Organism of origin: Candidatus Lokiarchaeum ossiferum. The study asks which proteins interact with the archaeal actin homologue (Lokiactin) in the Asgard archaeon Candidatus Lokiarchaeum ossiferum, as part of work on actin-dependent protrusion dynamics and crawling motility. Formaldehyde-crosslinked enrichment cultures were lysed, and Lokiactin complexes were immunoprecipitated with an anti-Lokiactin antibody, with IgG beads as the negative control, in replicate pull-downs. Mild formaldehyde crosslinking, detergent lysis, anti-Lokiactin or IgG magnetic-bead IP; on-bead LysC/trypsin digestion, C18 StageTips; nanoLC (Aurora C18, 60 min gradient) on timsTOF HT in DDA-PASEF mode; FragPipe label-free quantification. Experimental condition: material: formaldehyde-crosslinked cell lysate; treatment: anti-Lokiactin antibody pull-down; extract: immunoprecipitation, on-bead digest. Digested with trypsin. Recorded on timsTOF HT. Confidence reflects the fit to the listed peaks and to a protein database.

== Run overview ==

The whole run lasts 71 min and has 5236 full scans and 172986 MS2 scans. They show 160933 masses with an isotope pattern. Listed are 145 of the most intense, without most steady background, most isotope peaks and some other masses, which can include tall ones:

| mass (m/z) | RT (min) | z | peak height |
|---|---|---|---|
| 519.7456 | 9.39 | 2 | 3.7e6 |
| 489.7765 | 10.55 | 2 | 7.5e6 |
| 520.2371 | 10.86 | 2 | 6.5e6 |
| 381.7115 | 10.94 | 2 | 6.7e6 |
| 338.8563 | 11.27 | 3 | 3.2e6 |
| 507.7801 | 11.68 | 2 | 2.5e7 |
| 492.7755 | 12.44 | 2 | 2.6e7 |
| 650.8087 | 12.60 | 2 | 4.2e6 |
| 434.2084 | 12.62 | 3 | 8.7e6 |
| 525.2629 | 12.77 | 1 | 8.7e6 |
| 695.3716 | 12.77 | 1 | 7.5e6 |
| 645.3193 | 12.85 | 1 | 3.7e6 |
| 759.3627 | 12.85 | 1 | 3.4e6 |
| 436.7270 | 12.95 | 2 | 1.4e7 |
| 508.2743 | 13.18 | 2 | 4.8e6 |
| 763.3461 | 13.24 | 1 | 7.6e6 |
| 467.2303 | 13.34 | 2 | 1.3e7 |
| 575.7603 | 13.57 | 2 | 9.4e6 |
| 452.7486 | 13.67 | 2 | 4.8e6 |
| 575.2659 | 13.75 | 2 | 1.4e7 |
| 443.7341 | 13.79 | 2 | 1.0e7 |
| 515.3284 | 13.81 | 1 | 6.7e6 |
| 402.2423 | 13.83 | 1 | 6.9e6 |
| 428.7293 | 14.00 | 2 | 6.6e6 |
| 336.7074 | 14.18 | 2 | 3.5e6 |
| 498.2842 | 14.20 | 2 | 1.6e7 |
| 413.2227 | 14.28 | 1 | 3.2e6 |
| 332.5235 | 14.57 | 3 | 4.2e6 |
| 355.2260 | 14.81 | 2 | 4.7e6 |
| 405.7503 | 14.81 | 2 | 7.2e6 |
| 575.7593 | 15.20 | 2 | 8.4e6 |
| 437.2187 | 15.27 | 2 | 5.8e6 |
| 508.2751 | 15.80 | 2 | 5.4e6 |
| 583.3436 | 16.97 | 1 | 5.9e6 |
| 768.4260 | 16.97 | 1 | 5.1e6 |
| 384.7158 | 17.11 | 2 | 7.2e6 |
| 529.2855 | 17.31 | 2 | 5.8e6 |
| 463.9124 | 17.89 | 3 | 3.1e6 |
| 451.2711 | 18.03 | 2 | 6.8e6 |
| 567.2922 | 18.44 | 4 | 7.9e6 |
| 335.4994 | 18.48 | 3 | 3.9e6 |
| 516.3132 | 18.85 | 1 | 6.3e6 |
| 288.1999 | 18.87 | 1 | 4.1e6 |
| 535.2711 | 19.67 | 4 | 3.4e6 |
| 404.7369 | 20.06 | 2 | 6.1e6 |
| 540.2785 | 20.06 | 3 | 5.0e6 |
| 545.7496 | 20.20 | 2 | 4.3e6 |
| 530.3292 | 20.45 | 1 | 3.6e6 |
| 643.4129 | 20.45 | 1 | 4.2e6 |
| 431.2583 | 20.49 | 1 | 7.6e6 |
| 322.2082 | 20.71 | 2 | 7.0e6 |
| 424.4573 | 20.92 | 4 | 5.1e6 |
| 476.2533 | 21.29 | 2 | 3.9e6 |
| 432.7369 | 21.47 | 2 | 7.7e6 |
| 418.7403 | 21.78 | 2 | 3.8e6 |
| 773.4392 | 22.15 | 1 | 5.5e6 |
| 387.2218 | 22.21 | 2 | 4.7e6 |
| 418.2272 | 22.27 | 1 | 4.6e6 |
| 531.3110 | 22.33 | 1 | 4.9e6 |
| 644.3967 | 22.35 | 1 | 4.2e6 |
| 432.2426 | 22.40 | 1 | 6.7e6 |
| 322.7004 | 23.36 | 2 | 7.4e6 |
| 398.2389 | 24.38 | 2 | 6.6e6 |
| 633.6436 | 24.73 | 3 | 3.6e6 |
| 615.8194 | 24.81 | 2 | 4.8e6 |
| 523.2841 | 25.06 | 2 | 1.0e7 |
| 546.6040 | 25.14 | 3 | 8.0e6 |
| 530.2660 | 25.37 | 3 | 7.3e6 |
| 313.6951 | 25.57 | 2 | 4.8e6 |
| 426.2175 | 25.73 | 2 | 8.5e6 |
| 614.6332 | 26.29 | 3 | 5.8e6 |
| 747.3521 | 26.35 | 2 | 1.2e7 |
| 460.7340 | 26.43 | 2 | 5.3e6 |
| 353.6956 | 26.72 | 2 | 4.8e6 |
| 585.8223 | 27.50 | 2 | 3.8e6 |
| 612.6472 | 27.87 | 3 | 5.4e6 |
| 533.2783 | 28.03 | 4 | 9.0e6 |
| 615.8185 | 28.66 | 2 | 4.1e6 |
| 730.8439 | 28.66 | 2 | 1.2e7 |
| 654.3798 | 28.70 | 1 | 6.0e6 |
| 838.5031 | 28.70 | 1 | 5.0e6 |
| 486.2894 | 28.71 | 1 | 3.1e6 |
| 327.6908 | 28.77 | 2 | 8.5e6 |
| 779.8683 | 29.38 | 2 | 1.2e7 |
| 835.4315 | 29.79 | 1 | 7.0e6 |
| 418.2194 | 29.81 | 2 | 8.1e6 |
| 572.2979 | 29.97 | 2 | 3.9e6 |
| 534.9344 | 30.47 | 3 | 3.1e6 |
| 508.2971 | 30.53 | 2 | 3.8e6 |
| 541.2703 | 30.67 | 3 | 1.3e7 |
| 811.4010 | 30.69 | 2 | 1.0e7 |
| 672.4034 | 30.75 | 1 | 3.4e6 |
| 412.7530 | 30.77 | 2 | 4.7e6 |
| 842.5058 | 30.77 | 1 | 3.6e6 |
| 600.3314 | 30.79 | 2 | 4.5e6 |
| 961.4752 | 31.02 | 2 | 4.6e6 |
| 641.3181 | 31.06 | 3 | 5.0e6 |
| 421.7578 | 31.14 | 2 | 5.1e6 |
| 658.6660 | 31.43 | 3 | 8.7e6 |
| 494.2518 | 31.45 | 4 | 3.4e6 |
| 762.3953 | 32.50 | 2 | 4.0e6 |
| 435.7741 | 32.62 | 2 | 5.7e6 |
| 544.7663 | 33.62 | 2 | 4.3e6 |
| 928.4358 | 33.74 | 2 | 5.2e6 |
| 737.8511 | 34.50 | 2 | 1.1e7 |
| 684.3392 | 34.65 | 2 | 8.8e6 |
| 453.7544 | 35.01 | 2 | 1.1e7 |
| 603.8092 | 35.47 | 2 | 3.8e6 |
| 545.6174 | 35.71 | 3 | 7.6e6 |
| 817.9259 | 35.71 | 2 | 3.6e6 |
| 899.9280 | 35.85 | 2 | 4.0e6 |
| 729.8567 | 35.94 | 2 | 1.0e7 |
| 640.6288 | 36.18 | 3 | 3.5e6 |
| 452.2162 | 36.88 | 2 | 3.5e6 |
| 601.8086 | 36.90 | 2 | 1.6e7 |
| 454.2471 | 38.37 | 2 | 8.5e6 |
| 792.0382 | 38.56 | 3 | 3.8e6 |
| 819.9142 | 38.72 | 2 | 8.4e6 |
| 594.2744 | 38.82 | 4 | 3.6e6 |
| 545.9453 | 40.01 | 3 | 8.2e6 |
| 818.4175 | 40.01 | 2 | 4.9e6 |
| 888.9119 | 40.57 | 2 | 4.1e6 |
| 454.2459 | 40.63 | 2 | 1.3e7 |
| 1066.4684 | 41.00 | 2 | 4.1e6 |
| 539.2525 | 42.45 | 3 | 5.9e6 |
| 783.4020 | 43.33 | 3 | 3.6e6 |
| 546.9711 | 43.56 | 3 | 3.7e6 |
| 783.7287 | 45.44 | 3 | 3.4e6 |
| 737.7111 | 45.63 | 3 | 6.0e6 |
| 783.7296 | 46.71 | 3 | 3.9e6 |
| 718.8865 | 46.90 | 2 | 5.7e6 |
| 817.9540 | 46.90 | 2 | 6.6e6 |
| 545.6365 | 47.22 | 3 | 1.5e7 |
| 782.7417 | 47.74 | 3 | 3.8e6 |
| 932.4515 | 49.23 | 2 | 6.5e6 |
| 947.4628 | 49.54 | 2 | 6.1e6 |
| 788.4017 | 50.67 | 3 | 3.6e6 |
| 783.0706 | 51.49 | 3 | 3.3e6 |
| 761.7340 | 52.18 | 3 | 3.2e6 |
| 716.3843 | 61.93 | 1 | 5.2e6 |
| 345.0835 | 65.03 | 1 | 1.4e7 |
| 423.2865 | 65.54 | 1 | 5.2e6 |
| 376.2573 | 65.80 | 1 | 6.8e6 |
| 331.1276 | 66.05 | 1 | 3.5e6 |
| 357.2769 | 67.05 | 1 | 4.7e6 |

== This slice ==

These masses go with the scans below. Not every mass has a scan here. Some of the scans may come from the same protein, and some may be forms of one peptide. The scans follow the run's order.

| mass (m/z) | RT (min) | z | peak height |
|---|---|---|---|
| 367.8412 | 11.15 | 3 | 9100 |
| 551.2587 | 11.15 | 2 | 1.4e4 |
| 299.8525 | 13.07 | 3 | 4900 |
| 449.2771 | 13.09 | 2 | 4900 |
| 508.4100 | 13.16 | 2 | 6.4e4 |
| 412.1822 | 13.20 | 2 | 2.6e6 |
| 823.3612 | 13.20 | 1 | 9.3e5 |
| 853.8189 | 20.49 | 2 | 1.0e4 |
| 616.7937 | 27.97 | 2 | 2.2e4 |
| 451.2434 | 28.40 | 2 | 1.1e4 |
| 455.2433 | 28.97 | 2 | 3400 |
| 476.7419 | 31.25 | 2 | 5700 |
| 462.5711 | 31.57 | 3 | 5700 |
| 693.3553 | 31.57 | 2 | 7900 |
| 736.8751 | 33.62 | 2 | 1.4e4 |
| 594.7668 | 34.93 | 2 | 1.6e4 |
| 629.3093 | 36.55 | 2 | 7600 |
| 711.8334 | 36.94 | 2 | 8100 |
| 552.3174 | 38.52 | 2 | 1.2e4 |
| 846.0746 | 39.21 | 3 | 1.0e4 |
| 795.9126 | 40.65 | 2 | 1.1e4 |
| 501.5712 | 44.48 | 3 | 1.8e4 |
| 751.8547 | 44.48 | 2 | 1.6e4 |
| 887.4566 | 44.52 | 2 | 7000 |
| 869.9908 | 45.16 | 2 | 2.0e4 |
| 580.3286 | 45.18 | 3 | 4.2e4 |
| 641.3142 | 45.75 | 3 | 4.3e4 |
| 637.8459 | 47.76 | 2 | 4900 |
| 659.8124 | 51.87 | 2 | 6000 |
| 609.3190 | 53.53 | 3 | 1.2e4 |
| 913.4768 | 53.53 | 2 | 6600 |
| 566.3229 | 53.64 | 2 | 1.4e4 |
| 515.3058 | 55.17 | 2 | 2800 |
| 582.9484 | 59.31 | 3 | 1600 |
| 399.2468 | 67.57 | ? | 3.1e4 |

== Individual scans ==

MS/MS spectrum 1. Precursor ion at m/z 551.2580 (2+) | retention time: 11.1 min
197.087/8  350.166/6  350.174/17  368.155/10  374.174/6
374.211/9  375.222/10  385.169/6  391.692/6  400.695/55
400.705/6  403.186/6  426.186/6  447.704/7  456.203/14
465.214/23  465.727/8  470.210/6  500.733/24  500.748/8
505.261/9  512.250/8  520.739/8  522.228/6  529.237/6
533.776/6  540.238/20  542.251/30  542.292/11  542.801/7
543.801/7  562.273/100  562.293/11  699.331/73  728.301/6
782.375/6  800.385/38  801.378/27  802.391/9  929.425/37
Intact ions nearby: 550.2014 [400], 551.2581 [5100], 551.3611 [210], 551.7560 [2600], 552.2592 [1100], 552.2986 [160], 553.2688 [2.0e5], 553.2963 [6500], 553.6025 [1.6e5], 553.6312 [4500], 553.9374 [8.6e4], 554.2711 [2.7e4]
Candidate: TAETHGMAQR
Est. probability: 0.99
From: Indolepyruvate oxidoreductase subunit IorB (NEF87_005011, A0ABY6HZF7)
Explained peaks: {"y5+": 562.273, "y6+": 699.331, "y7++": 400.695, "y7+": 800.385, "y8+": 929.425, "precursor-H2O++": 542.251, "y9++": 500.733, "y8++": 465.214, "b5+": 540.238, "y6++": 350.174, "y8-H2O++": 456.203, "internal ETH": 368.155, "y4+": 505.261, "y3+": 374.211, "b4-H2O+": 385.169, "b7+": 728.301, "y7-H2O+": 782.375, "b5-H2O+": 522.228, "b4+": 403.186, "y7-H2O++": 391.692}

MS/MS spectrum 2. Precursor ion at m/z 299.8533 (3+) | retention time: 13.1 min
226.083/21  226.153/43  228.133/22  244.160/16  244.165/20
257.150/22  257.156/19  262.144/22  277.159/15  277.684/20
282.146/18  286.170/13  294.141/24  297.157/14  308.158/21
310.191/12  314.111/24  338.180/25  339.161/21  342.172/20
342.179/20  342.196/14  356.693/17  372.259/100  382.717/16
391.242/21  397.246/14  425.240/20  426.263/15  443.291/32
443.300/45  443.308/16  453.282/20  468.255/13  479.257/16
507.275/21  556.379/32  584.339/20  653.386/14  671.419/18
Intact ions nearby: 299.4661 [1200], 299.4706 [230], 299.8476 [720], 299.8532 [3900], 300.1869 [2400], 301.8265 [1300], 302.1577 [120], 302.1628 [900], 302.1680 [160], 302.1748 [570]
Candidate: VQNIAPKK
Est. probability: 0.90
From: CR-type domain-containing protein (NEF87_000991, A0ABY6HMQ9)
Explained peaks: {"y3+": 372.259, "y4+": 443.300, "y5+": 556.379, "b2+": 228.133, "b3+": 342.179}

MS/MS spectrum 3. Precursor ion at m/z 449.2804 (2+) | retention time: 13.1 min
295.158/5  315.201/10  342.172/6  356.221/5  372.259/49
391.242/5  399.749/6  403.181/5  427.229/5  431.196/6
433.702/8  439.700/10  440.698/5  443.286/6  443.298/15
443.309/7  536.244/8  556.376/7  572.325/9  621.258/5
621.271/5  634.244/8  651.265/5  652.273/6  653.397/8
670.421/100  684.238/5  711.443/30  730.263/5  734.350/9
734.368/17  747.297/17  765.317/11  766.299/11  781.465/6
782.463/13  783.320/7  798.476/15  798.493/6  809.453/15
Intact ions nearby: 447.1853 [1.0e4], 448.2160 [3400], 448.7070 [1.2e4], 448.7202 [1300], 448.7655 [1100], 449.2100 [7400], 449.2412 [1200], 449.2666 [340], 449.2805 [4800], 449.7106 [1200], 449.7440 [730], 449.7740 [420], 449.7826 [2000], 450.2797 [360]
The same neutral mass as scan 2, at another charge and at about the same time. Recurring here: that scan's b3+, y3+, y4+ and y5+.
Candidate: VQNIAPKK
Est. probability: 0.99
From: CR-type domain-containing protein (NEF87_000991, A0ABY6HMQ9)
Explained peaks: {"y6+": 670.421, "y3+": 372.259, "y7+": 798.476, "y4+": 443.298, "y6-NH3+": 653.397, "y5+": 556.376, "y7-NH3+": 781.465, "y7++": 399.749, "b3+": 342.172, "internal QNIA": 427.229}

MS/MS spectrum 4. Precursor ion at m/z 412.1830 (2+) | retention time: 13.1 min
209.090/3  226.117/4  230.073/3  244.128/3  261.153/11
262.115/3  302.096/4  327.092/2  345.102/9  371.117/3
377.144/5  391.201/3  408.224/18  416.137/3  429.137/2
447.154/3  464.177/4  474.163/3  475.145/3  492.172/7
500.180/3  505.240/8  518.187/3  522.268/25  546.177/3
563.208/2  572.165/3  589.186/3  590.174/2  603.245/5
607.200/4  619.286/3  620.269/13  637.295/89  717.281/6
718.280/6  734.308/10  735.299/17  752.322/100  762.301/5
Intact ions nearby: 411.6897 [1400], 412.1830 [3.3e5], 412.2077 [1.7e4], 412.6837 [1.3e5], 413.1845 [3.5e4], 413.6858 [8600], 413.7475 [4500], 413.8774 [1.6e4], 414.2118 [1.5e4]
Candidate: DGGDAFGGK
Est. probability: 0.90
From: Enolase (eno, A0ABY6HQ76)
Explained peaks: {"y4+": 408.224, "y3+": 261.153, "b4+": 345.102, "y4-NH3+": 391.201, "b3+": 230.073, "y3-NH3+": 244.128, "b5+": 416.137, "b6+": 563.208, "b4-H2O+": 327.092}

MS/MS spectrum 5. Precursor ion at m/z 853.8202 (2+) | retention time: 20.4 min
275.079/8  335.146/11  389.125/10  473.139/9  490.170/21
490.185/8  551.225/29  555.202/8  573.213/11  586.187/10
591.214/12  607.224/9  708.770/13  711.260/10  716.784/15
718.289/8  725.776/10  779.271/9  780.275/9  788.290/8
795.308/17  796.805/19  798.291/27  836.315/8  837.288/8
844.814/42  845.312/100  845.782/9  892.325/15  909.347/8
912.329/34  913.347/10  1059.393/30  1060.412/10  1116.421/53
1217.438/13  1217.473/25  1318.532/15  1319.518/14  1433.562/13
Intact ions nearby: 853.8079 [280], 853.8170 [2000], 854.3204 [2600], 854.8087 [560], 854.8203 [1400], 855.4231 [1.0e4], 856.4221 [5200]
Candidate: NC(cam)NTTGFNSC(cam)SEC(cam)R
Est. probability: 0.99
From: CR-type domain-containing protein (NEF87_000991, A0ABY6HMQ9)
Explained peaks: {"precursor-NH3++": 845.312, "y9+": 1116.421, "precursor-H2O++": 844.814, "y7+": 912.329, "y8+": 1059.393, "y4+": 551.225, "y6+": 798.291, "y10+": 1217.473, "b4+": 490.170, "y13++": 796.805, "b7+": 795.308, "b8-NH3+": 892.325, "y12++": 716.784, "y11+": 1318.532, "b5+": 591.214, "b5-H2O+": 573.213, "y2+": 335.146, "y5+": 711.260, "b3+": 389.125, "y6-H2O+": 780.275, "b4-NH3+": 473.139, "b8+": 909.347, "b2+": 275.079, "y13-NH3++": 788.290}

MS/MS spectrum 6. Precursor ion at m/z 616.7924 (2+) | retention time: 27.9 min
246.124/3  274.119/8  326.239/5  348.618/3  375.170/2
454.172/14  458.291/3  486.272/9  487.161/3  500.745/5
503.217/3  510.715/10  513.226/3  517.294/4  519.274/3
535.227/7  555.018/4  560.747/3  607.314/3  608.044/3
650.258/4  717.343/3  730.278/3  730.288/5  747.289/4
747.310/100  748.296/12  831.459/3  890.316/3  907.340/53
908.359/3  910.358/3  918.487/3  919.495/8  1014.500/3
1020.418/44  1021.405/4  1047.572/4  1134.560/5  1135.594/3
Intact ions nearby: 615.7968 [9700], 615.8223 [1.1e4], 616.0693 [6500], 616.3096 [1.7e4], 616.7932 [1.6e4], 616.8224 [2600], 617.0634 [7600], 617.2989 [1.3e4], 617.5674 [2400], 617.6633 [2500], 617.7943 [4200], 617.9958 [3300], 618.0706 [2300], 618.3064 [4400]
Candidate: LVIC(cam)PDC(cam)NNK
Est. probability: 0.99
From: CR-type domain-containing protein (NEF87_000991, A0ABY6HMQ9)
Explained peaks: {"y6+": 747.310, "y7+": 907.340, "y8+": 1020.418, "y7++": 454.172, "y8++": 510.715, "b4+": 486.272, "internal IC(cam)": 274.119, "y4+": 535.227, "b3+": 326.239, "y5+": 650.258, "y7-NH3+": 890.316, "y6-NH3+": 730.278, "internal PDC(cam)N": 487.161}

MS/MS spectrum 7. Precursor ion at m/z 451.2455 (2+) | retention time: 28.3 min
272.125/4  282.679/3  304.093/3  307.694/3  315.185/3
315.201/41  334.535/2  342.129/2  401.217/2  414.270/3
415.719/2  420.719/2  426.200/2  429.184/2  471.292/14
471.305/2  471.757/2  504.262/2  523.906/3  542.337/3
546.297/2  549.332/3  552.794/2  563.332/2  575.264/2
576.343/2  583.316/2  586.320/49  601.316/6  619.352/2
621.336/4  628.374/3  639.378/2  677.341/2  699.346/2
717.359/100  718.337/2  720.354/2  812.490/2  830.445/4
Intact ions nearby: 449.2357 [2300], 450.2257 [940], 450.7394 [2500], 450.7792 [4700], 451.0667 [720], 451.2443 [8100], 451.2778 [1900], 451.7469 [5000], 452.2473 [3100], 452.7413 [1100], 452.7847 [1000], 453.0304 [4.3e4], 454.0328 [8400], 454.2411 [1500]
Candidate: AIMDGVPAK
Est. probability: 0.99
From: Indolepyruvate oxidoreductase subunit IorB (NEF87_005011, A0ABY6HZF7)
Explained peaks: {"y7+": 717.359, "y6+": 586.320, "y3+": 315.201, "y5+": 471.292, "internal DGV": 272.125, "y8+": 830.445, "y4+": 414.270, "internal MDG": 304.093, "y8++": 415.719, "y7-H2O+": 699.346}

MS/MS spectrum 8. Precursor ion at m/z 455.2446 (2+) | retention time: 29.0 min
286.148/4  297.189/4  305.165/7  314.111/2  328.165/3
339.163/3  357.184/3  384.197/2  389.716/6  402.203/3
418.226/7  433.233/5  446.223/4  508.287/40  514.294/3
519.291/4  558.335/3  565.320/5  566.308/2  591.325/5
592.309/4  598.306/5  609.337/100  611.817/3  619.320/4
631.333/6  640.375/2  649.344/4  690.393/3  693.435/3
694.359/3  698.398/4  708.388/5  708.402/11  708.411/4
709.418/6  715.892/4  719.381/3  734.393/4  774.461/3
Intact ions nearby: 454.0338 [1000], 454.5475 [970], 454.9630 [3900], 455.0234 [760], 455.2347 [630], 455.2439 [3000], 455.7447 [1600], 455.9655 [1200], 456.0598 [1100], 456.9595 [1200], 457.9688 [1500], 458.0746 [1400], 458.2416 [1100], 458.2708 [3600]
Candidate: GGSVTGYLR
Est. probability: 0.90
From: Indolepyruvate oxidoreductase subunit IorB (NEF87_005011, A0ABY6HZF7)
Explained peaks: {"y5+": 609.337, "y4+": 508.287, "y6+": 708.402, "y8-NH3++": 418.226, "y7-NH3++": 389.716, "y5-H2O+": 591.325, "y5-NH3+": 592.309, "b5+": 402.203, "y6-H2O+": 690.393}

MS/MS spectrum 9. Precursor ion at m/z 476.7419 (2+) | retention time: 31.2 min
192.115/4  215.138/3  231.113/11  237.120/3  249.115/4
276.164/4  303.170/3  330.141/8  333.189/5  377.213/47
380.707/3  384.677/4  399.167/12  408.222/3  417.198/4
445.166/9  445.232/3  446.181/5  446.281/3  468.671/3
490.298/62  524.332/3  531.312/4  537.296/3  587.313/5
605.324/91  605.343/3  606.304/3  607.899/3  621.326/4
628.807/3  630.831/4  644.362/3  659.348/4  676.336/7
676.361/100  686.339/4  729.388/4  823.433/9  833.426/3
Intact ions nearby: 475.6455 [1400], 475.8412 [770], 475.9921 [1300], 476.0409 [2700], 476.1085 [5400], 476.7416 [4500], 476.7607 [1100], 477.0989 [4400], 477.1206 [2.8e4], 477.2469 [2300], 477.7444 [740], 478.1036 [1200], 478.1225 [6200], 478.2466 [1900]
Candidate: EFADLTTR
Est. probability: 0.99
From: Enolase (eno, A0ABY6HQ76)
Explained peaks: {"y6+": 676.361, "y5+": 605.324, "y4+": 490.298, "y3+": 377.213, "b4-H2O+": 445.166, "y7+": 823.433, "b3-H2O+": 330.141, "y5-H2O+": 587.313, "y2+": 276.164, "internal LT": 215.138}

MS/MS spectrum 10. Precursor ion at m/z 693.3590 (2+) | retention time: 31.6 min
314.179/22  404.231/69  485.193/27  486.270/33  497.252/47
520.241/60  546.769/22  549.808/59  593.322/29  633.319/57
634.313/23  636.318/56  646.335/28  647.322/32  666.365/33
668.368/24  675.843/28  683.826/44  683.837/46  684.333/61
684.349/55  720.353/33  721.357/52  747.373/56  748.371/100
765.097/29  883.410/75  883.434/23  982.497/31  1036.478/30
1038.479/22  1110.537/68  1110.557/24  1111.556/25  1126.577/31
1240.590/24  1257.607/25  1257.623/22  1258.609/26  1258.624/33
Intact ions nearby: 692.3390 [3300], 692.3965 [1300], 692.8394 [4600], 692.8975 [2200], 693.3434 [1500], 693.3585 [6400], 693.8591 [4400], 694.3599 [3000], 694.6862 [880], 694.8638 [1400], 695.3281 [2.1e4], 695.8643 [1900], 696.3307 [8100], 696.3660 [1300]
Candidate: KFQVYSIGSDNK
Est. probability: 0.98
From: CR-type domain-containing protein (NEF87_000991, A0ABY6HMQ9)
Explained peaks: {"y8+": 883.410, "b3+": 404.231, "y10+": 1110.537, "y5+": 520.241, "y6+": 633.319, "precursor-H2O++": 684.349, "b9-NH3++": 497.252, "b4-NH3+": 486.270, "b5+": 666.365, "y7+": 720.353, "y9+": 982.497, "y11+ M+1": 1258.609, "y11+": 1257.607, "y11-NH3+": 1240.590, "y10-H2O++": 546.769}

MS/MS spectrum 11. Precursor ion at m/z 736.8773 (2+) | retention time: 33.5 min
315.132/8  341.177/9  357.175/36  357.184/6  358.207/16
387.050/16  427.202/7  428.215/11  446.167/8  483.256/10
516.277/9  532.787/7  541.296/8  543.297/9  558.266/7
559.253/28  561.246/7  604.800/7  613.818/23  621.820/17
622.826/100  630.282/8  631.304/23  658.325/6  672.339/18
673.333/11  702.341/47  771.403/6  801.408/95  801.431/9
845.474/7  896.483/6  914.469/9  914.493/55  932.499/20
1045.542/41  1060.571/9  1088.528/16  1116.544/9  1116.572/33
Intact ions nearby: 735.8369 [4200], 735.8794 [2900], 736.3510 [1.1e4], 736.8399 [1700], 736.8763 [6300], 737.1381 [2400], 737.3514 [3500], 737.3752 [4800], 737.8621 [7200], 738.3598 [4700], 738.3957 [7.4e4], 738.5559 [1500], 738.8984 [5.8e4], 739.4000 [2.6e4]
Candidate: IDQAMIVADGTPNK
Est. probability: 0.99
From: Enolase (eno, A0ABY6HQ76)
Explained peaks: {"y12++": 622.826, "y8+": 801.408, "y9+": 914.493, "y7+": 702.341, "y10+": 1045.542, "b3+": 357.175, "y11+": 1116.572, "b5+": 559.253, "y12-H2O++": 613.818, "y6+": 631.304, "b6+": 672.339, "y3+": 358.207, "b4+": 428.215, "y3-NH3+": 341.177, "y5+": 516.277, "internal DQA": 315.132, "internal DQAM": 446.167, "y9-H2O+": 896.483, "b7+": 771.403}

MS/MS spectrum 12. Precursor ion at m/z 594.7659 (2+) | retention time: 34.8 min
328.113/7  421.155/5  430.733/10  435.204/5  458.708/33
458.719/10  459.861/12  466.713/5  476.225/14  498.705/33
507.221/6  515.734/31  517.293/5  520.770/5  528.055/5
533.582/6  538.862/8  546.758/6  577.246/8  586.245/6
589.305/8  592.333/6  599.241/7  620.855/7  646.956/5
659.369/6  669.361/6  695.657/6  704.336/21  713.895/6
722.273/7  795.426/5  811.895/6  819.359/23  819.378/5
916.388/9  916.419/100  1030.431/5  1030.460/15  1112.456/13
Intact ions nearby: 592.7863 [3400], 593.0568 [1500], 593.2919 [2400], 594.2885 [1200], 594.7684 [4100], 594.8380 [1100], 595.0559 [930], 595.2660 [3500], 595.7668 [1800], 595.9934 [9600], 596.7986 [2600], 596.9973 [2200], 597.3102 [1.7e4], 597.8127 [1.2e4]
Candidate: SANPDDIWDR
Est. probability: 0.99
From: CR-type domain-containing protein (NEF87_000991, A0ABY6HMQ9)
Explained peaks: {"y7+": 916.419, "y7++": 458.708, "y8++": 515.734, "y6+": 819.359, "y5+": 704.336, "y8+": 1030.460, "y3+": 476.225, "y4+": 589.305, "internal PDD": 328.113, "y8-NH3++": 507.221, "precursor-NH3++": 586.245}

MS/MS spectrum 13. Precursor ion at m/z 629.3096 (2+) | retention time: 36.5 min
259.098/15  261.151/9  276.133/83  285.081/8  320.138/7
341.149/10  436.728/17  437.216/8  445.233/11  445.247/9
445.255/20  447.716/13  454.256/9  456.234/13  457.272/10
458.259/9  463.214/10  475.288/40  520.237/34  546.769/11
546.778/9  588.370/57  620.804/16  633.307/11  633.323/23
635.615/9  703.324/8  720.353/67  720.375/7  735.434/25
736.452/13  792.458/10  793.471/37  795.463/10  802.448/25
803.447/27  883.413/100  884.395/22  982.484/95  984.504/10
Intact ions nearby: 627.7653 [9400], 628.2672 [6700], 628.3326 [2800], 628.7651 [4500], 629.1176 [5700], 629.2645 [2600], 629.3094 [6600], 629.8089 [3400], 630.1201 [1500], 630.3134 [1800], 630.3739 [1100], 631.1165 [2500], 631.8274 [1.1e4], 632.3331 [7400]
Against scan 10, this peptide measures about 128.10 Da lighter. Shared peaks include that scan's y5+, y6+, y7+, y8+ and y9+. Moved by the same mass: scan 10's b3+ to 276.133 (b2+ here).
Candidate: FQVYSIGSDNK
Est. probability: 0.99
From: CR-type domain-containing protein (NEF87_000991, A0ABY6HMQ9)
Explained peaks: {"y8+": 883.413, "y9+": 982.484, "b2+": 276.133, "y7+": 720.353, "y5+": 520.237, "y6+": 633.323, "precursor-NH3++": 620.804, "y10-H2O++": 546.769, "y4+": 463.214, "y2+": 261.151, "y7-NH3+": 703.324, "b6-H2O+": 720.375}

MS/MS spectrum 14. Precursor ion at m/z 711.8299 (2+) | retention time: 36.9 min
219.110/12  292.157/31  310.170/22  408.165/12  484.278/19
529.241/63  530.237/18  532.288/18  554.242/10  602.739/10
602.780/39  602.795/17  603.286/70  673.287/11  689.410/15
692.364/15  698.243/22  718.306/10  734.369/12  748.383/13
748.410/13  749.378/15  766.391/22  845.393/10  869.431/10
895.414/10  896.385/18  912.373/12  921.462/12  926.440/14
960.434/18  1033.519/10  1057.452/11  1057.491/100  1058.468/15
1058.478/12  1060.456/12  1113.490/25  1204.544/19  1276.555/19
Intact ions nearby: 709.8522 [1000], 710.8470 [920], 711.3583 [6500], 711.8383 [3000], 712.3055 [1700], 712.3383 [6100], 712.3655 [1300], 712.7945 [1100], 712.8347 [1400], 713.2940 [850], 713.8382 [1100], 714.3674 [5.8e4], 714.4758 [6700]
Candidate: AFFPDKYEDYK
Est. probability: 0.99
From: Enolase (eno, A0ABY6HQ76)
Explained peaks: {"y8+": 1057.491, "y8++": 529.241, "y9++": 602.780, "b9+": 1113.490, "b10+": 1276.555, "y9+": 1204.544, "y7+": 960.434, "b2+": 219.110, "b7+": 869.431, "y6+": 845.393, "y4+": 554.242}

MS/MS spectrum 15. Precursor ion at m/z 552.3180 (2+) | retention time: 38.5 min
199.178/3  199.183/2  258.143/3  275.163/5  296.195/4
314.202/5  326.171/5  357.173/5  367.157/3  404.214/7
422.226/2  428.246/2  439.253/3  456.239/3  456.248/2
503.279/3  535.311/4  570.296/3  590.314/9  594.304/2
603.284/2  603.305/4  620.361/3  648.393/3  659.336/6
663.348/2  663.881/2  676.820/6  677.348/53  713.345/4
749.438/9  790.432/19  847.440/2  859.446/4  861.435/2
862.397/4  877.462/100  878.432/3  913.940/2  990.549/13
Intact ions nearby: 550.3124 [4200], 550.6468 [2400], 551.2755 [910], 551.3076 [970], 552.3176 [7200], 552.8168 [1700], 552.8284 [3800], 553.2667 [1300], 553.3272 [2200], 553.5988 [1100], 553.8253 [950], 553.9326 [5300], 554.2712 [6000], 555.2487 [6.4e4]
Candidate: LLSLSSVEQK
Est. probability: 0.99
From: DZANK-type domain-containing protein (NEF87_003832, A0ABY6HXH1)
Explained peaks: {"y8+": 877.462, "y6+": 677.348, "y7+": 790.432, "y9+": 990.549, "y5+": 590.314, "y3+": 404.214, "y6-H2O+": 659.336, "b3+": 314.202, "y8-H2O+": 859.446, "b3-H2O+": 296.195, "a2+": 199.178, "y2-NH3+": 258.143, "y4+": 503.279}

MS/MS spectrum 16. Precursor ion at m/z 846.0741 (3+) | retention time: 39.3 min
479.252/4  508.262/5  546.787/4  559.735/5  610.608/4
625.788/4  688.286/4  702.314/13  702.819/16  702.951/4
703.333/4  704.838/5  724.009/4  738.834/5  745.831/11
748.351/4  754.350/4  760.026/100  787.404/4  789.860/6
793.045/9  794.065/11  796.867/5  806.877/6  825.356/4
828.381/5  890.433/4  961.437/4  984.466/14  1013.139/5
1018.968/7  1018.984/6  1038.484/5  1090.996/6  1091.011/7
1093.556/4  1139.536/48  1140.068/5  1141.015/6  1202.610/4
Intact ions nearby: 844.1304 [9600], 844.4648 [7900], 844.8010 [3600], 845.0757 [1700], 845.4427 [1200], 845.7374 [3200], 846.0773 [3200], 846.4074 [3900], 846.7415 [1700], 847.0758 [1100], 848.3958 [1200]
Candidate: SAVPSGASTGEAEAVELRDGGDAFGGK at M+1
Est. probability: 0.60
From: Enolase (eno, A0ABY6HQ76), if the peptide is right
Explained peaks: {"y24+++": 760.026, "y24++": 1139.536, "y25+++": 793.045, "y23++": 1091.011, "y21++": 1018.984, "y22-H2O++": 1038.484, "y5+": 479.252, "y10-H2O+": 961.437}

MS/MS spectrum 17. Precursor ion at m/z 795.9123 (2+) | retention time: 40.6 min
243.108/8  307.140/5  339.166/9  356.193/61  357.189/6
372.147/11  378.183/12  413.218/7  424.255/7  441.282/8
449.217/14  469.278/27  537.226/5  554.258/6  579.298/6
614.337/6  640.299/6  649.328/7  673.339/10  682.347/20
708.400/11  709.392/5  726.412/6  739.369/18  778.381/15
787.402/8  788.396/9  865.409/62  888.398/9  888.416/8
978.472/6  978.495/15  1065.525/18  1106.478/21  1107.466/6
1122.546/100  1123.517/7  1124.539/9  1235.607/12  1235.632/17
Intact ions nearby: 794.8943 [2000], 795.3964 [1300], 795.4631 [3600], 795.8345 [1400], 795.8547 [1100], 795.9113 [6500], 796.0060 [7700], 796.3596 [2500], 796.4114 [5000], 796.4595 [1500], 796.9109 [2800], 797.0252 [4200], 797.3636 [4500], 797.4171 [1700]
Candidate: INQIGSISESIAAC(cam)K
Est. probability: 0.99
From: Enolase (eno, A0ABY6HQ76)
Explained peaks: {"y11+": 1122.546, "y8+": 865.409, "b3+": 356.193, "b4+": 469.278, "y13++": 682.347, "y14++": 739.369, "y10+": 1065.525, "y12+": 1235.632, "y7+": 778.381, "y9+": 978.495, "y4+": 449.217, "y3+": 378.183, "b7-H2O+": 708.400, "y13-H2O++": 673.339, "b3-NH3+": 339.166, "a4+": 441.282, "internal NQ": 243.108, "precursor-NH3++": 787.402, "y6+": 649.328, "internal NQIG": 413.218, "b7+": 726.412, "b7-NH3+": 709.392, "y2+": 307.140}

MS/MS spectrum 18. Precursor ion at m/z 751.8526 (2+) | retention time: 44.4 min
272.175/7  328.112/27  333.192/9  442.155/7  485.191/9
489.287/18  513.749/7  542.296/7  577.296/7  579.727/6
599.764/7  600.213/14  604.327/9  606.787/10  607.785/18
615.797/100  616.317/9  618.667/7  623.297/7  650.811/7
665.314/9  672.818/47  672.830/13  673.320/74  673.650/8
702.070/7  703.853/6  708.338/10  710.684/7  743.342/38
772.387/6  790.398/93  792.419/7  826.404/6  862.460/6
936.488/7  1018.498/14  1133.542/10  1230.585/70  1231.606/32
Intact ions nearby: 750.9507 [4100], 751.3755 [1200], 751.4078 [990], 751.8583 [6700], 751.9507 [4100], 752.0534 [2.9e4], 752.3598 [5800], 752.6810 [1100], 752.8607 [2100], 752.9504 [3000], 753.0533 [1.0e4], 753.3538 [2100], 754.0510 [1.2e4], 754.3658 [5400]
Against scan 12, the neutral mass is about 314.17 Da heavier. Shifted by that mass, divided by the ion's charge: scan 12's y3+ to 790.398 (y5+ here), y5+ to 1018.498 (y7+ here), y6+ to 1133.542 (y8+ here), y7+ to 1230.585 (y9+ here), y7++ to 615.797 (y9++ here).
Candidate: SANPDDIWDRWK
Est. probability: 0.99
From: CR-type domain-containing protein (NEF87_000991, A0ABY6HMQ9)
Explained peaks: {"y9++": 615.797, "y5+": 790.398, "y10++ M+1": 673.320, "y9+": 1230.585, "y10++": 672.818, "precursor-NH3++": 743.342, "internal PDD": 328.112, "y3+": 489.287, "y7+": 1018.498, "y9-H2O++": 606.787, "y8+": 1133.542, "y11++": 708.338, "y2+": 333.192, "y4+": 604.327, "b5+": 485.191, "internal NPDD": 442.155, "y5-H2O+": 772.387}

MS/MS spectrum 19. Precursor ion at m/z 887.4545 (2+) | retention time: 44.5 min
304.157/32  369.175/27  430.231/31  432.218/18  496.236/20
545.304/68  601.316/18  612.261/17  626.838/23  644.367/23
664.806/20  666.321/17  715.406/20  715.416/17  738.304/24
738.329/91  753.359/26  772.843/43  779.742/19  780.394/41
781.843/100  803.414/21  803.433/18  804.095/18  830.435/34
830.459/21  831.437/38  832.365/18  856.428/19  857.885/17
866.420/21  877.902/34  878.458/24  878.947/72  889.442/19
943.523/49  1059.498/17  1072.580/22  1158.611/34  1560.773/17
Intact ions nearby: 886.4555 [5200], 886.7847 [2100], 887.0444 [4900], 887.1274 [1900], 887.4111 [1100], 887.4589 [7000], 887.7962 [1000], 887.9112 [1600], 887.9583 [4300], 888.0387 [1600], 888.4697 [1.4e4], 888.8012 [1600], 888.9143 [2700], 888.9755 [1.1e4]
Candidate: LTTNGESQLDAVLQER
Est. probability: 0.99
From: DZANK-type domain-containing protein (NEF87_003832, A0ABY6HXH1)
Explained peaks: {"precursor-NH3++": 878.947, "y4+": 545.304, "y8+": 943.523, "y14++": 780.394, "y7+": 830.435, "y10+": 1158.611, "y2+": 304.157, "b4+": 430.231, "precursor-H2O++": 878.458, "y5+": 644.367, "y6+": 715.406, "y3+": 432.218, "b10+": 1059.498}

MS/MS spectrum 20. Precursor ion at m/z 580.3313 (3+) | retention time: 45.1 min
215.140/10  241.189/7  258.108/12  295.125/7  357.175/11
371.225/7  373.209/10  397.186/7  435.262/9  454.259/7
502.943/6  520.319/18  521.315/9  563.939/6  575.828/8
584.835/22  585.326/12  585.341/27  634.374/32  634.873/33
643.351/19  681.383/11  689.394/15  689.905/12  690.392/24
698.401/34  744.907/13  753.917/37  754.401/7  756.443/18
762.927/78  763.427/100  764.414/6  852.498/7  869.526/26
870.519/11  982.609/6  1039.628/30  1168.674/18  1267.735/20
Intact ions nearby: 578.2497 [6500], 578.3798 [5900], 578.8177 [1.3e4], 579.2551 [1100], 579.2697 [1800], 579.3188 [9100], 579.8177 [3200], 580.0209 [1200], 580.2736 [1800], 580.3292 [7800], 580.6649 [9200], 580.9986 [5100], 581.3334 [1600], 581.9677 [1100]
Candidate: TIEQVEGILIRNPEK
Est. probability: 0.99
From: CR-type domain-containing protein (NEF87_000991, A0ABY6HMQ9)
Explained peaks: {"y13++ M+1": 763.427, "y13++": 762.927, "y13-H2O++": 753.917, "y12++": 698.401, "y11++ M+1": 634.873, "y11++": 634.374, "y9+": 1039.628, "y10++ M+1": 585.341, "y7+": 869.526, "y10++": 584.835, "y11+": 1267.735, "y5+": 643.351, "y10+": 1168.674, "y9++": 520.319, "y6+": 756.443, "y12-H2O++": 689.394, "internal EQ": 258.108, "internal EQV": 357.175, "b2+": 215.140, "y3+": 373.209, "y7++": 435.262, "y10-H2O++": 575.828, "y7-NH3+": 852.498, "y13-NH3++": 754.401, "y8+": 982.609}

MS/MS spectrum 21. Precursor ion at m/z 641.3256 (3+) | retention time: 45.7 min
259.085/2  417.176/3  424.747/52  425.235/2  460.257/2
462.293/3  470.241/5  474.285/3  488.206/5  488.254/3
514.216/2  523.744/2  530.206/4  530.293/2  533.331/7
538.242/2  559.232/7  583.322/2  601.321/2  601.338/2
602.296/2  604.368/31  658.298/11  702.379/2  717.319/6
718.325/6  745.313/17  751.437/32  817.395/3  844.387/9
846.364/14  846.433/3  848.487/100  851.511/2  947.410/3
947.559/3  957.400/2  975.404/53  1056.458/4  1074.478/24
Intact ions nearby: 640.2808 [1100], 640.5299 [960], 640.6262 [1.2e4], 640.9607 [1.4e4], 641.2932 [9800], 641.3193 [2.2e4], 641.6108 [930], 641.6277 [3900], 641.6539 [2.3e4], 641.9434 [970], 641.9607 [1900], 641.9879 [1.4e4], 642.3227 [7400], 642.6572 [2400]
Candidate: TEWKGDEEVPFAATLTK
Est. probability: 0.99
From: CR-type domain-containing protein (NEF87_000991, A0ABY6HMQ9)
Explained peaks: {"y8+": 848.487, "b8+": 975.404, "y8++": 424.747, "y7+": 751.437, "y6+": 604.368, "b9+": 1074.478, "b7+": 846.364, "y5+": 533.331, "b6+": 717.319, "b8++": 488.206, "b9-H2O+": 1056.458, "a8+": 947.410, "y9+": 947.559, "y9++": 474.285, "y4+": 462.293, "y15++": 846.433, "b3+": 417.176, "internal PFAAT": 488.254, "internal PFAATL": 601.338, "b5+": 602.296, "b8-H2O+": 957.400, "y10-NH3++": 530.293}

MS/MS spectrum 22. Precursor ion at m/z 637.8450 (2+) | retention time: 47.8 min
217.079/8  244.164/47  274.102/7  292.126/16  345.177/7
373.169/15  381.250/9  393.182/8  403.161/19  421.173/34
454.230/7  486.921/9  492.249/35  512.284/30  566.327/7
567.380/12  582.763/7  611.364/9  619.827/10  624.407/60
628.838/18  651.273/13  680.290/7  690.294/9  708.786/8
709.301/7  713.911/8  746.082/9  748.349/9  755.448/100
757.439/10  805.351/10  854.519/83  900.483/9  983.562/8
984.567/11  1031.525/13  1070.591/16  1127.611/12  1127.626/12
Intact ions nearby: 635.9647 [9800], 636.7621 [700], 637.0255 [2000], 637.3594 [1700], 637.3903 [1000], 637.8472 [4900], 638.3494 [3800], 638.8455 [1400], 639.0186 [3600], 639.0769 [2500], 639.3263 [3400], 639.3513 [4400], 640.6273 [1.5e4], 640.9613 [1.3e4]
Candidate: FGSEVMGPLIPK
Est. probability: 0.99
From: Indolepyruvate oxidoreductase subunit IorB (NEF87_005011, A0ABY6HZF7)
Explained peaks: {"y7+": 755.448, "y8+": 854.519, "y6+": 624.407, "y2+": 244.164, "b4+": 421.173, "b4-H2O+": 403.161, "precursor-H2O++": 628.838, "y10+": 1070.591, "b3+": 292.126, "internal GSEV": 373.169, "b10+": 1031.525, "b6+": 651.273, "y5+": 567.380, "y11+": 1127.611, "b8+": 805.351, "b7-H2O+": 690.294, "internal GPLI": 381.250, "y9+": 983.562, "internal GSE": 274.102}

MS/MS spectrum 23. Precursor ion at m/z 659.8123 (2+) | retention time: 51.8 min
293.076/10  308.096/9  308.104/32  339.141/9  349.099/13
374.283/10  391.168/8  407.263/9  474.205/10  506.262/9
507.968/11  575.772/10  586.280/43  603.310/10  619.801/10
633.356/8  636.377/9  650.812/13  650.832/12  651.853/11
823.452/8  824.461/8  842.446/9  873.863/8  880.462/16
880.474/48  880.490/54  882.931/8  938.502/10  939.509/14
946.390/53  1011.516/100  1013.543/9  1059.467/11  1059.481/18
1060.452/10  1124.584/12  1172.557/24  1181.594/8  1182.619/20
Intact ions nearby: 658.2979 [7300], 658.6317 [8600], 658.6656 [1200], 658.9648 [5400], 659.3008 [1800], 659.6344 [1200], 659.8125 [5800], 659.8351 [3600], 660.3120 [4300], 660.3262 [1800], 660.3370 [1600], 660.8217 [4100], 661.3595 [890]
Candidate: FC(cam)MGTSDLLFK
Est. probability: 0.99
From: DZANK-type domain-containing protein (NEF87_003832, A0ABY6HXH1)
Explained peaks: {"y9+": 1011.516, "y8+": 880.474, "y10++": 586.280, "b2+": 308.104, "internal C(cam)MG": 349.099, "y9++": 506.262, "y3+": 407.263, "y7+ M+1": 824.461, "y7+": 823.452}
Another precursor seems to contribute: HGWGFTMEILK, charge 2, m/z 659.83; its peaks: y8+ 938.502, b8+ 946.390, b9+ 1059.467, b10+ 1172.557, y10+ 1181.594

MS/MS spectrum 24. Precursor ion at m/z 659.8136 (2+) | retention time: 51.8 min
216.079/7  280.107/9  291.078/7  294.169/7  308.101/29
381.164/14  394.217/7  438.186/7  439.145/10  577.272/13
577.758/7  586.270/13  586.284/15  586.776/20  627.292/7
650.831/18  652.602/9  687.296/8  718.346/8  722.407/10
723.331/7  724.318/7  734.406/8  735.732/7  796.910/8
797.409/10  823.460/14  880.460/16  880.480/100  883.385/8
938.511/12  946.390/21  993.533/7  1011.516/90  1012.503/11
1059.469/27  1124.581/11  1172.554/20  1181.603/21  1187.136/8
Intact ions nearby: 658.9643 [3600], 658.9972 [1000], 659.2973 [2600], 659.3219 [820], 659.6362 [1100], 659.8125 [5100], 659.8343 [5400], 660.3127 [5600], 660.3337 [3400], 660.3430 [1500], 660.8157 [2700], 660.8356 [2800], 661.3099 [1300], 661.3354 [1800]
Same precursor as scan 23 and at about the same time. The peaks in common include that scan's b2+, y7+, y8+, y9+ and y10++.
Candidate: FC(cam)MGTSDLLFK
Est. probability: 0.99
From: DZANK-type domain-containing protein (NEF87_003832, A0ABY6HXH1)
Explained peaks: {"y8+": 880.480, "y9+": 1011.516, "b2+": 308.101, "y10++": 586.284, "y7+": 823.460, "y10-H2O++": 577.272, "b3+": 439.145, "y6+": 722.407, "a2+": 280.107, "y10-NH3++": 577.758}
Another precursor seems to contribute: HGWGFTMEILK, charge 2, m/z 659.83; its peaks: b3+ 381.164, b4+ 438.186, y6+ 734.406, b8+ 946.390, b9+ 1059.469, y9+ 1124.581, b10+ 1172.554, y10+ 1181.603

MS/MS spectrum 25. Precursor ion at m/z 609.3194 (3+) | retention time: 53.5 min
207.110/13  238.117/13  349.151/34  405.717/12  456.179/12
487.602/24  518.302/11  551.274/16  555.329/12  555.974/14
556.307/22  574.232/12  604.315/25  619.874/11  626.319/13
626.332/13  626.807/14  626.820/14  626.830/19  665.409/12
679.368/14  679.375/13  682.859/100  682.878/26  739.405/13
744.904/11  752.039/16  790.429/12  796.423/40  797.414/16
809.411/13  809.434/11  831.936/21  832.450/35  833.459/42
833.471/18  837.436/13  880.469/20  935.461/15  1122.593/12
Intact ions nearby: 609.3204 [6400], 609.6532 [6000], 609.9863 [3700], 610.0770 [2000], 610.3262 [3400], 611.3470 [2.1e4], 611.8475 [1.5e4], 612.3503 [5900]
Candidate: YANIIEELAHAGNPSVK
Est. probability: 0.99
From: DZANK-type domain-containing protein (NEF87_003832, A0ABY6HXH1)
Explained peaks: {"y13++": 682.859, "y15++": 796.423, "b3+": 349.151, "b11-H2O++": 604.315, "y16++": 831.936, "y9+": 880.469, "y12++ M+1": 626.820, "y14++": 739.405, "a2+": 207.110, "y12++": 626.319, "y11+": 1122.593, "y8+": 809.434}

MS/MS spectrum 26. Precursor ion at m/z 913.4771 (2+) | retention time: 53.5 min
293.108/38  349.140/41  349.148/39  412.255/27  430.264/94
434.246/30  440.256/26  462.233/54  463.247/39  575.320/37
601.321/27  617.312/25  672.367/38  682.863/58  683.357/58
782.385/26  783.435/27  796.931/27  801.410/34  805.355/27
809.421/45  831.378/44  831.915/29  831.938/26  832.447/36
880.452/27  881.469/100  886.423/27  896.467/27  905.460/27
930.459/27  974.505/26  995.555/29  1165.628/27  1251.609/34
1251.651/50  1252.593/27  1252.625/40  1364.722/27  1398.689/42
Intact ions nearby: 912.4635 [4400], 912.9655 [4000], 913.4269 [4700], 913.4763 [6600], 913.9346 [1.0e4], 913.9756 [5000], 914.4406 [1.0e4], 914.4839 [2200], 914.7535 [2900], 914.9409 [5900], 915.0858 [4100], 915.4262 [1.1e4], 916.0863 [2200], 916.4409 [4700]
The same neutral mass as scan 25, at another charge and at about the same time. Shared peaks include scan 25's b3+, y8+, y9+, y13++ and y16++.
Candidate: YANIIEELAHAGNPSVK
Est. probability: 0.99
From: DZANK-type domain-containing protein (NEF87_003832, A0ABY6HXH1)
Explained peaks: {"y4+": 430.264, "y13++": 682.863, "b4+": 462.233, "y12+": 1251.651, "y8+": 809.421, "b3+": 349.148, "y7+": 672.367, "b5+": 575.320, "y16++ M+1": 832.447, "b16-NH3++": 831.915, "y4-H2O+": 412.255, "y6+": 601.321, "y9+": 880.452, "y13+": 1364.722, "b15-NH3++": 782.385, "y16++": 831.938, "y12-H2O++": 617.312}

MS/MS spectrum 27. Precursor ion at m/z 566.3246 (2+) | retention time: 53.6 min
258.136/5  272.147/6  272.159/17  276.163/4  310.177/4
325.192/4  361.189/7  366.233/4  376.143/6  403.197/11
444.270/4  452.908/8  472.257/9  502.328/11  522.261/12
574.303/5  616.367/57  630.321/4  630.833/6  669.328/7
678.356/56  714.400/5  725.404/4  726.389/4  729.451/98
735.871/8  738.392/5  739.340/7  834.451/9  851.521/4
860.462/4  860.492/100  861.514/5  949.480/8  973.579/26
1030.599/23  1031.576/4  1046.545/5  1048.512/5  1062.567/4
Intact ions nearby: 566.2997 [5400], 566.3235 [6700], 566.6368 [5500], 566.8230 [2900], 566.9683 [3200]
Candidate: TGLMLNLLEK
Est. probability: 0.99
From: DZANK-type domain-containing protein (NEF87_003832, A0ABY6HXH1)
Explained peaks: {"y7+": 860.492, "y6+": 729.451, "y5+": 616.367, "y8+": 973.579, "y9+": 1030.599, "b3+": 272.159, "b4+": 403.197, "y4+": 502.328, "internal LMLN": 472.257, "b7-NH3+": 726.389, "b7-H2O+": 725.404, "b6+": 630.321}

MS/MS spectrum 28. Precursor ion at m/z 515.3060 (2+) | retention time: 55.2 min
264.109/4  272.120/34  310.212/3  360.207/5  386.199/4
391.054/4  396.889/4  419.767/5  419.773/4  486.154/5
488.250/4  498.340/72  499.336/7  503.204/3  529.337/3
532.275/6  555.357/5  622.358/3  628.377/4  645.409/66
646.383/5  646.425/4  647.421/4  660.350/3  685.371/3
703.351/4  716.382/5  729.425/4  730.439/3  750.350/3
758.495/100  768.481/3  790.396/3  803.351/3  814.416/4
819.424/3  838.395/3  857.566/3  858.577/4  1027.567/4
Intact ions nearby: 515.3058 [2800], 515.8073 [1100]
Candidate: DGVIFPIIR
Est. probability: 0.99
From: Zinc-ribbon domain-containing protein (NEF87_003726, A0ABY6HV97)
Explained peaks: {"y6+": 758.495, "y4+": 498.340, "y5+": 645.409, "b3+": 272.120, "b5+": 532.275, "y5-NH3+": 628.377, "y7+": 857.566}

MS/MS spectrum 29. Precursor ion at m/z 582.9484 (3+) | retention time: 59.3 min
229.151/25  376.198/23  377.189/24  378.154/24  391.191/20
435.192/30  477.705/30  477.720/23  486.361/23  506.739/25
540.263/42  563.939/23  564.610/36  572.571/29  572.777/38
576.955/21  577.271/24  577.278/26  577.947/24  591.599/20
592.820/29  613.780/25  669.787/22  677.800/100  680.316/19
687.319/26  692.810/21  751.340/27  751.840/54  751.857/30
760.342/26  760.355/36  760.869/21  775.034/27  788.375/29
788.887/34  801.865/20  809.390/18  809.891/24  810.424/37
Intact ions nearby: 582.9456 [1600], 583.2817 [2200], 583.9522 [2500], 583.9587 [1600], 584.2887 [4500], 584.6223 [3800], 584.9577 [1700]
Candidate: GAVFNLDNITAAEFVK with a calcium ion in place of two protons (+37.947 Da) (unlocalised)
Est. probability: 0.40
From: CR-type domain-containing protein (NEF87_000991, A0ABY6HMQ9), if the peptide is right
Explained peaks: {"y13-NH3++": 751.840, "y14+++": 540.263, "y13++": 760.355, "y13-H2O++": 751.340, "precursor-NH3+++": 577.278, "y2-NH3+": 229.151, "y14++": 809.891, "y15+++": 563.939, "precursor-H2O+++": 576.955}

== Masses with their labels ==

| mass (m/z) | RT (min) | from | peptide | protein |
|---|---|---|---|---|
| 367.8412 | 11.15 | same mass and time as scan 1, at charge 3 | TAETHGMAQR | Indolepyruvate oxidoreductase subunit IorB (A0ABY6HZF7) |
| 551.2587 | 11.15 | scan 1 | TAETHGMAQR | Indolepyruvate oxidoreductase subunit IorB (A0ABY6HZF7) |
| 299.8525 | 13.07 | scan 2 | VQNIAPKK | CR-type domain-containing protein (A0ABY6HMQ9) |
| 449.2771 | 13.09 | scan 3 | VQNIAPKK | CR-type domain-containing protein (A0ABY6HMQ9) |
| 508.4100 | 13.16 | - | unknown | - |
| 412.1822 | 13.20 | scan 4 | DGGDAFGGK | eno |
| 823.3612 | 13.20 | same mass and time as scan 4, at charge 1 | DGGDAFGGK | eno |
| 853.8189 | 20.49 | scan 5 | NC(cam)NTTGFNSC(cam)SEC(cam)R | CR-type domain-containing protein (A0ABY6HMQ9) |
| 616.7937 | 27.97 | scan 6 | LVIC(cam)PDC(cam)NNK | CR-type domain-containing protein (A0ABY6HMQ9) |
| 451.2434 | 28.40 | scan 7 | AIMDGVPAK | Indolepyruvate oxidoreductase subunit IorB (A0ABY6HZF7) |
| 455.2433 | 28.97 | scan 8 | GGSVTGYLR | Indolepyruvate oxidoreductase subunit IorB (A0ABY6HZF7) |
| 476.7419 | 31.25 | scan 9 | EFADLTTR | eno |
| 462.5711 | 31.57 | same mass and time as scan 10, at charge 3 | KFQVYSIGSDNK | CR-type domain-containing protein (A0ABY6HMQ9) |
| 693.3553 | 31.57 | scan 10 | KFQVYSIGSDNK | CR-type domain-containing protein (A0ABY6HMQ9) |
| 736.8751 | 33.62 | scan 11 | IDQAMIVADGTPNK | eno |
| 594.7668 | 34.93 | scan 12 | SANPDDIWDR | CR-type domain-containing protein (A0ABY6HMQ9) |
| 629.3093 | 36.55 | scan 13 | FQVYSIGSDNK | CR-type domain-containing protein (A0ABY6HMQ9) |
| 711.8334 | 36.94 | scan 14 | AFFPDKYEDYK | eno |
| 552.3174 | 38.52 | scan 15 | LLSLSSVEQK | DZANK-type domain-containing protein (A0ABY6HXH1) |
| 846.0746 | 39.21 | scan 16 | SAVPSGASTGEAEAVELRDGGDAFGGK at M+1 (uncertain) | eno, if the peptide is right |
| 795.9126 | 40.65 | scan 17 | INQIGSISESIAAC(cam)K | eno |
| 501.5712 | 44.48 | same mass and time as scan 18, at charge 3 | SANPDDIWDRWK | CR-type domain-containing protein (A0ABY6HMQ9) |
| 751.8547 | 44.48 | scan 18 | SANPDDIWDRWK | CR-type domain-containing protein (A0ABY6HMQ9) |
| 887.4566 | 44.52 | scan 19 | LTTNGESQLDAVLQER | DZANK-type domain-containing protein (A0ABY6HXH1) |
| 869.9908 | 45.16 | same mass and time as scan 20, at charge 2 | TIEQVEGILIRNPEK | CR-type domain-containing protein (A0ABY6HMQ9) |
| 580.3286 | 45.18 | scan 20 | TIEQVEGILIRNPEK | CR-type domain-containing protein (A0ABY6HMQ9) |
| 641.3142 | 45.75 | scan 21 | TEWKGDEEVPFAATLTK | CR-type domain-containing protein (A0ABY6HMQ9) |
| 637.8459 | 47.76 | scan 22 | FGSEVMGPLIPK | Indolepyruvate oxidoreductase subunit IorB (A0ABY6HZF7) |
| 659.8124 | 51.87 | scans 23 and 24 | FC(cam)MGTSDLLFK | DZANK-type domain-containing protein (A0ABY6HXH1) |
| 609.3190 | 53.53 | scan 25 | YANIIEELAHAGNPSVK | DZANK-type domain-containing protein (A0ABY6HXH1) |
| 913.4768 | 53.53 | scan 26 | YANIIEELAHAGNPSVK | DZANK-type domain-containing protein (A0ABY6HXH1) |
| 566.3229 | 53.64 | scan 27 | TGLMLNLLEK | DZANK-type domain-containing protein (A0ABY6HXH1) |
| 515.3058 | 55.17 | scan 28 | DGVIFPIIR | Zinc-ribbon domain-containing protein (A0ABY6HV97) |
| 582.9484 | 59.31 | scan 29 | GAVFNLDNITAAEFVK plus a calcium ion in place of two protons (+37.947 Da), site not determined (only a guess) | CR-type domain-containing protein (A0ABY6HMQ9), if the peptide is right |
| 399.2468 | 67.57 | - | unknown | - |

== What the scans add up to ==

- Scans 1, 7, 8 and 22: 4 peptides of Indolepyruvate oxidoreductase subunit IorB (NEF87_005011, A0ABY6HZF7). These scans cover residues 38-68 and 174-182 of its 205 residues.
- Scans 2, 3, 5, 6, 10, 12, 13, 18, 20 and 21: 9 peptides of CR-type domain-containing protein (NEF87_000991, A0ABY6HMQ9). These scans cover residues 8-19, 69-76, 99-115, 137-146, 205-218, 263-277 and 338-349 of its 356 residues. Scan 29 may belong here too.
- Scans 4, 9, 11, 14 and 17: 5 peptides of Enolase (eno, A0ABY6HQ76). These scans cover residues 54-62, 90-103, 303-310, 346-360 and 423-433 of its 436 residues. Scan 16 may belong here too.
- Scans 15, 19, 23, 24, 25, 26 and 27: 5 peptides of DZANK-type domain-containing protein (NEF87_003832, A0ABY6HXH1). These scans cover residues 116-126, 160-169, 183-192 and 254-286 of its 358 residues.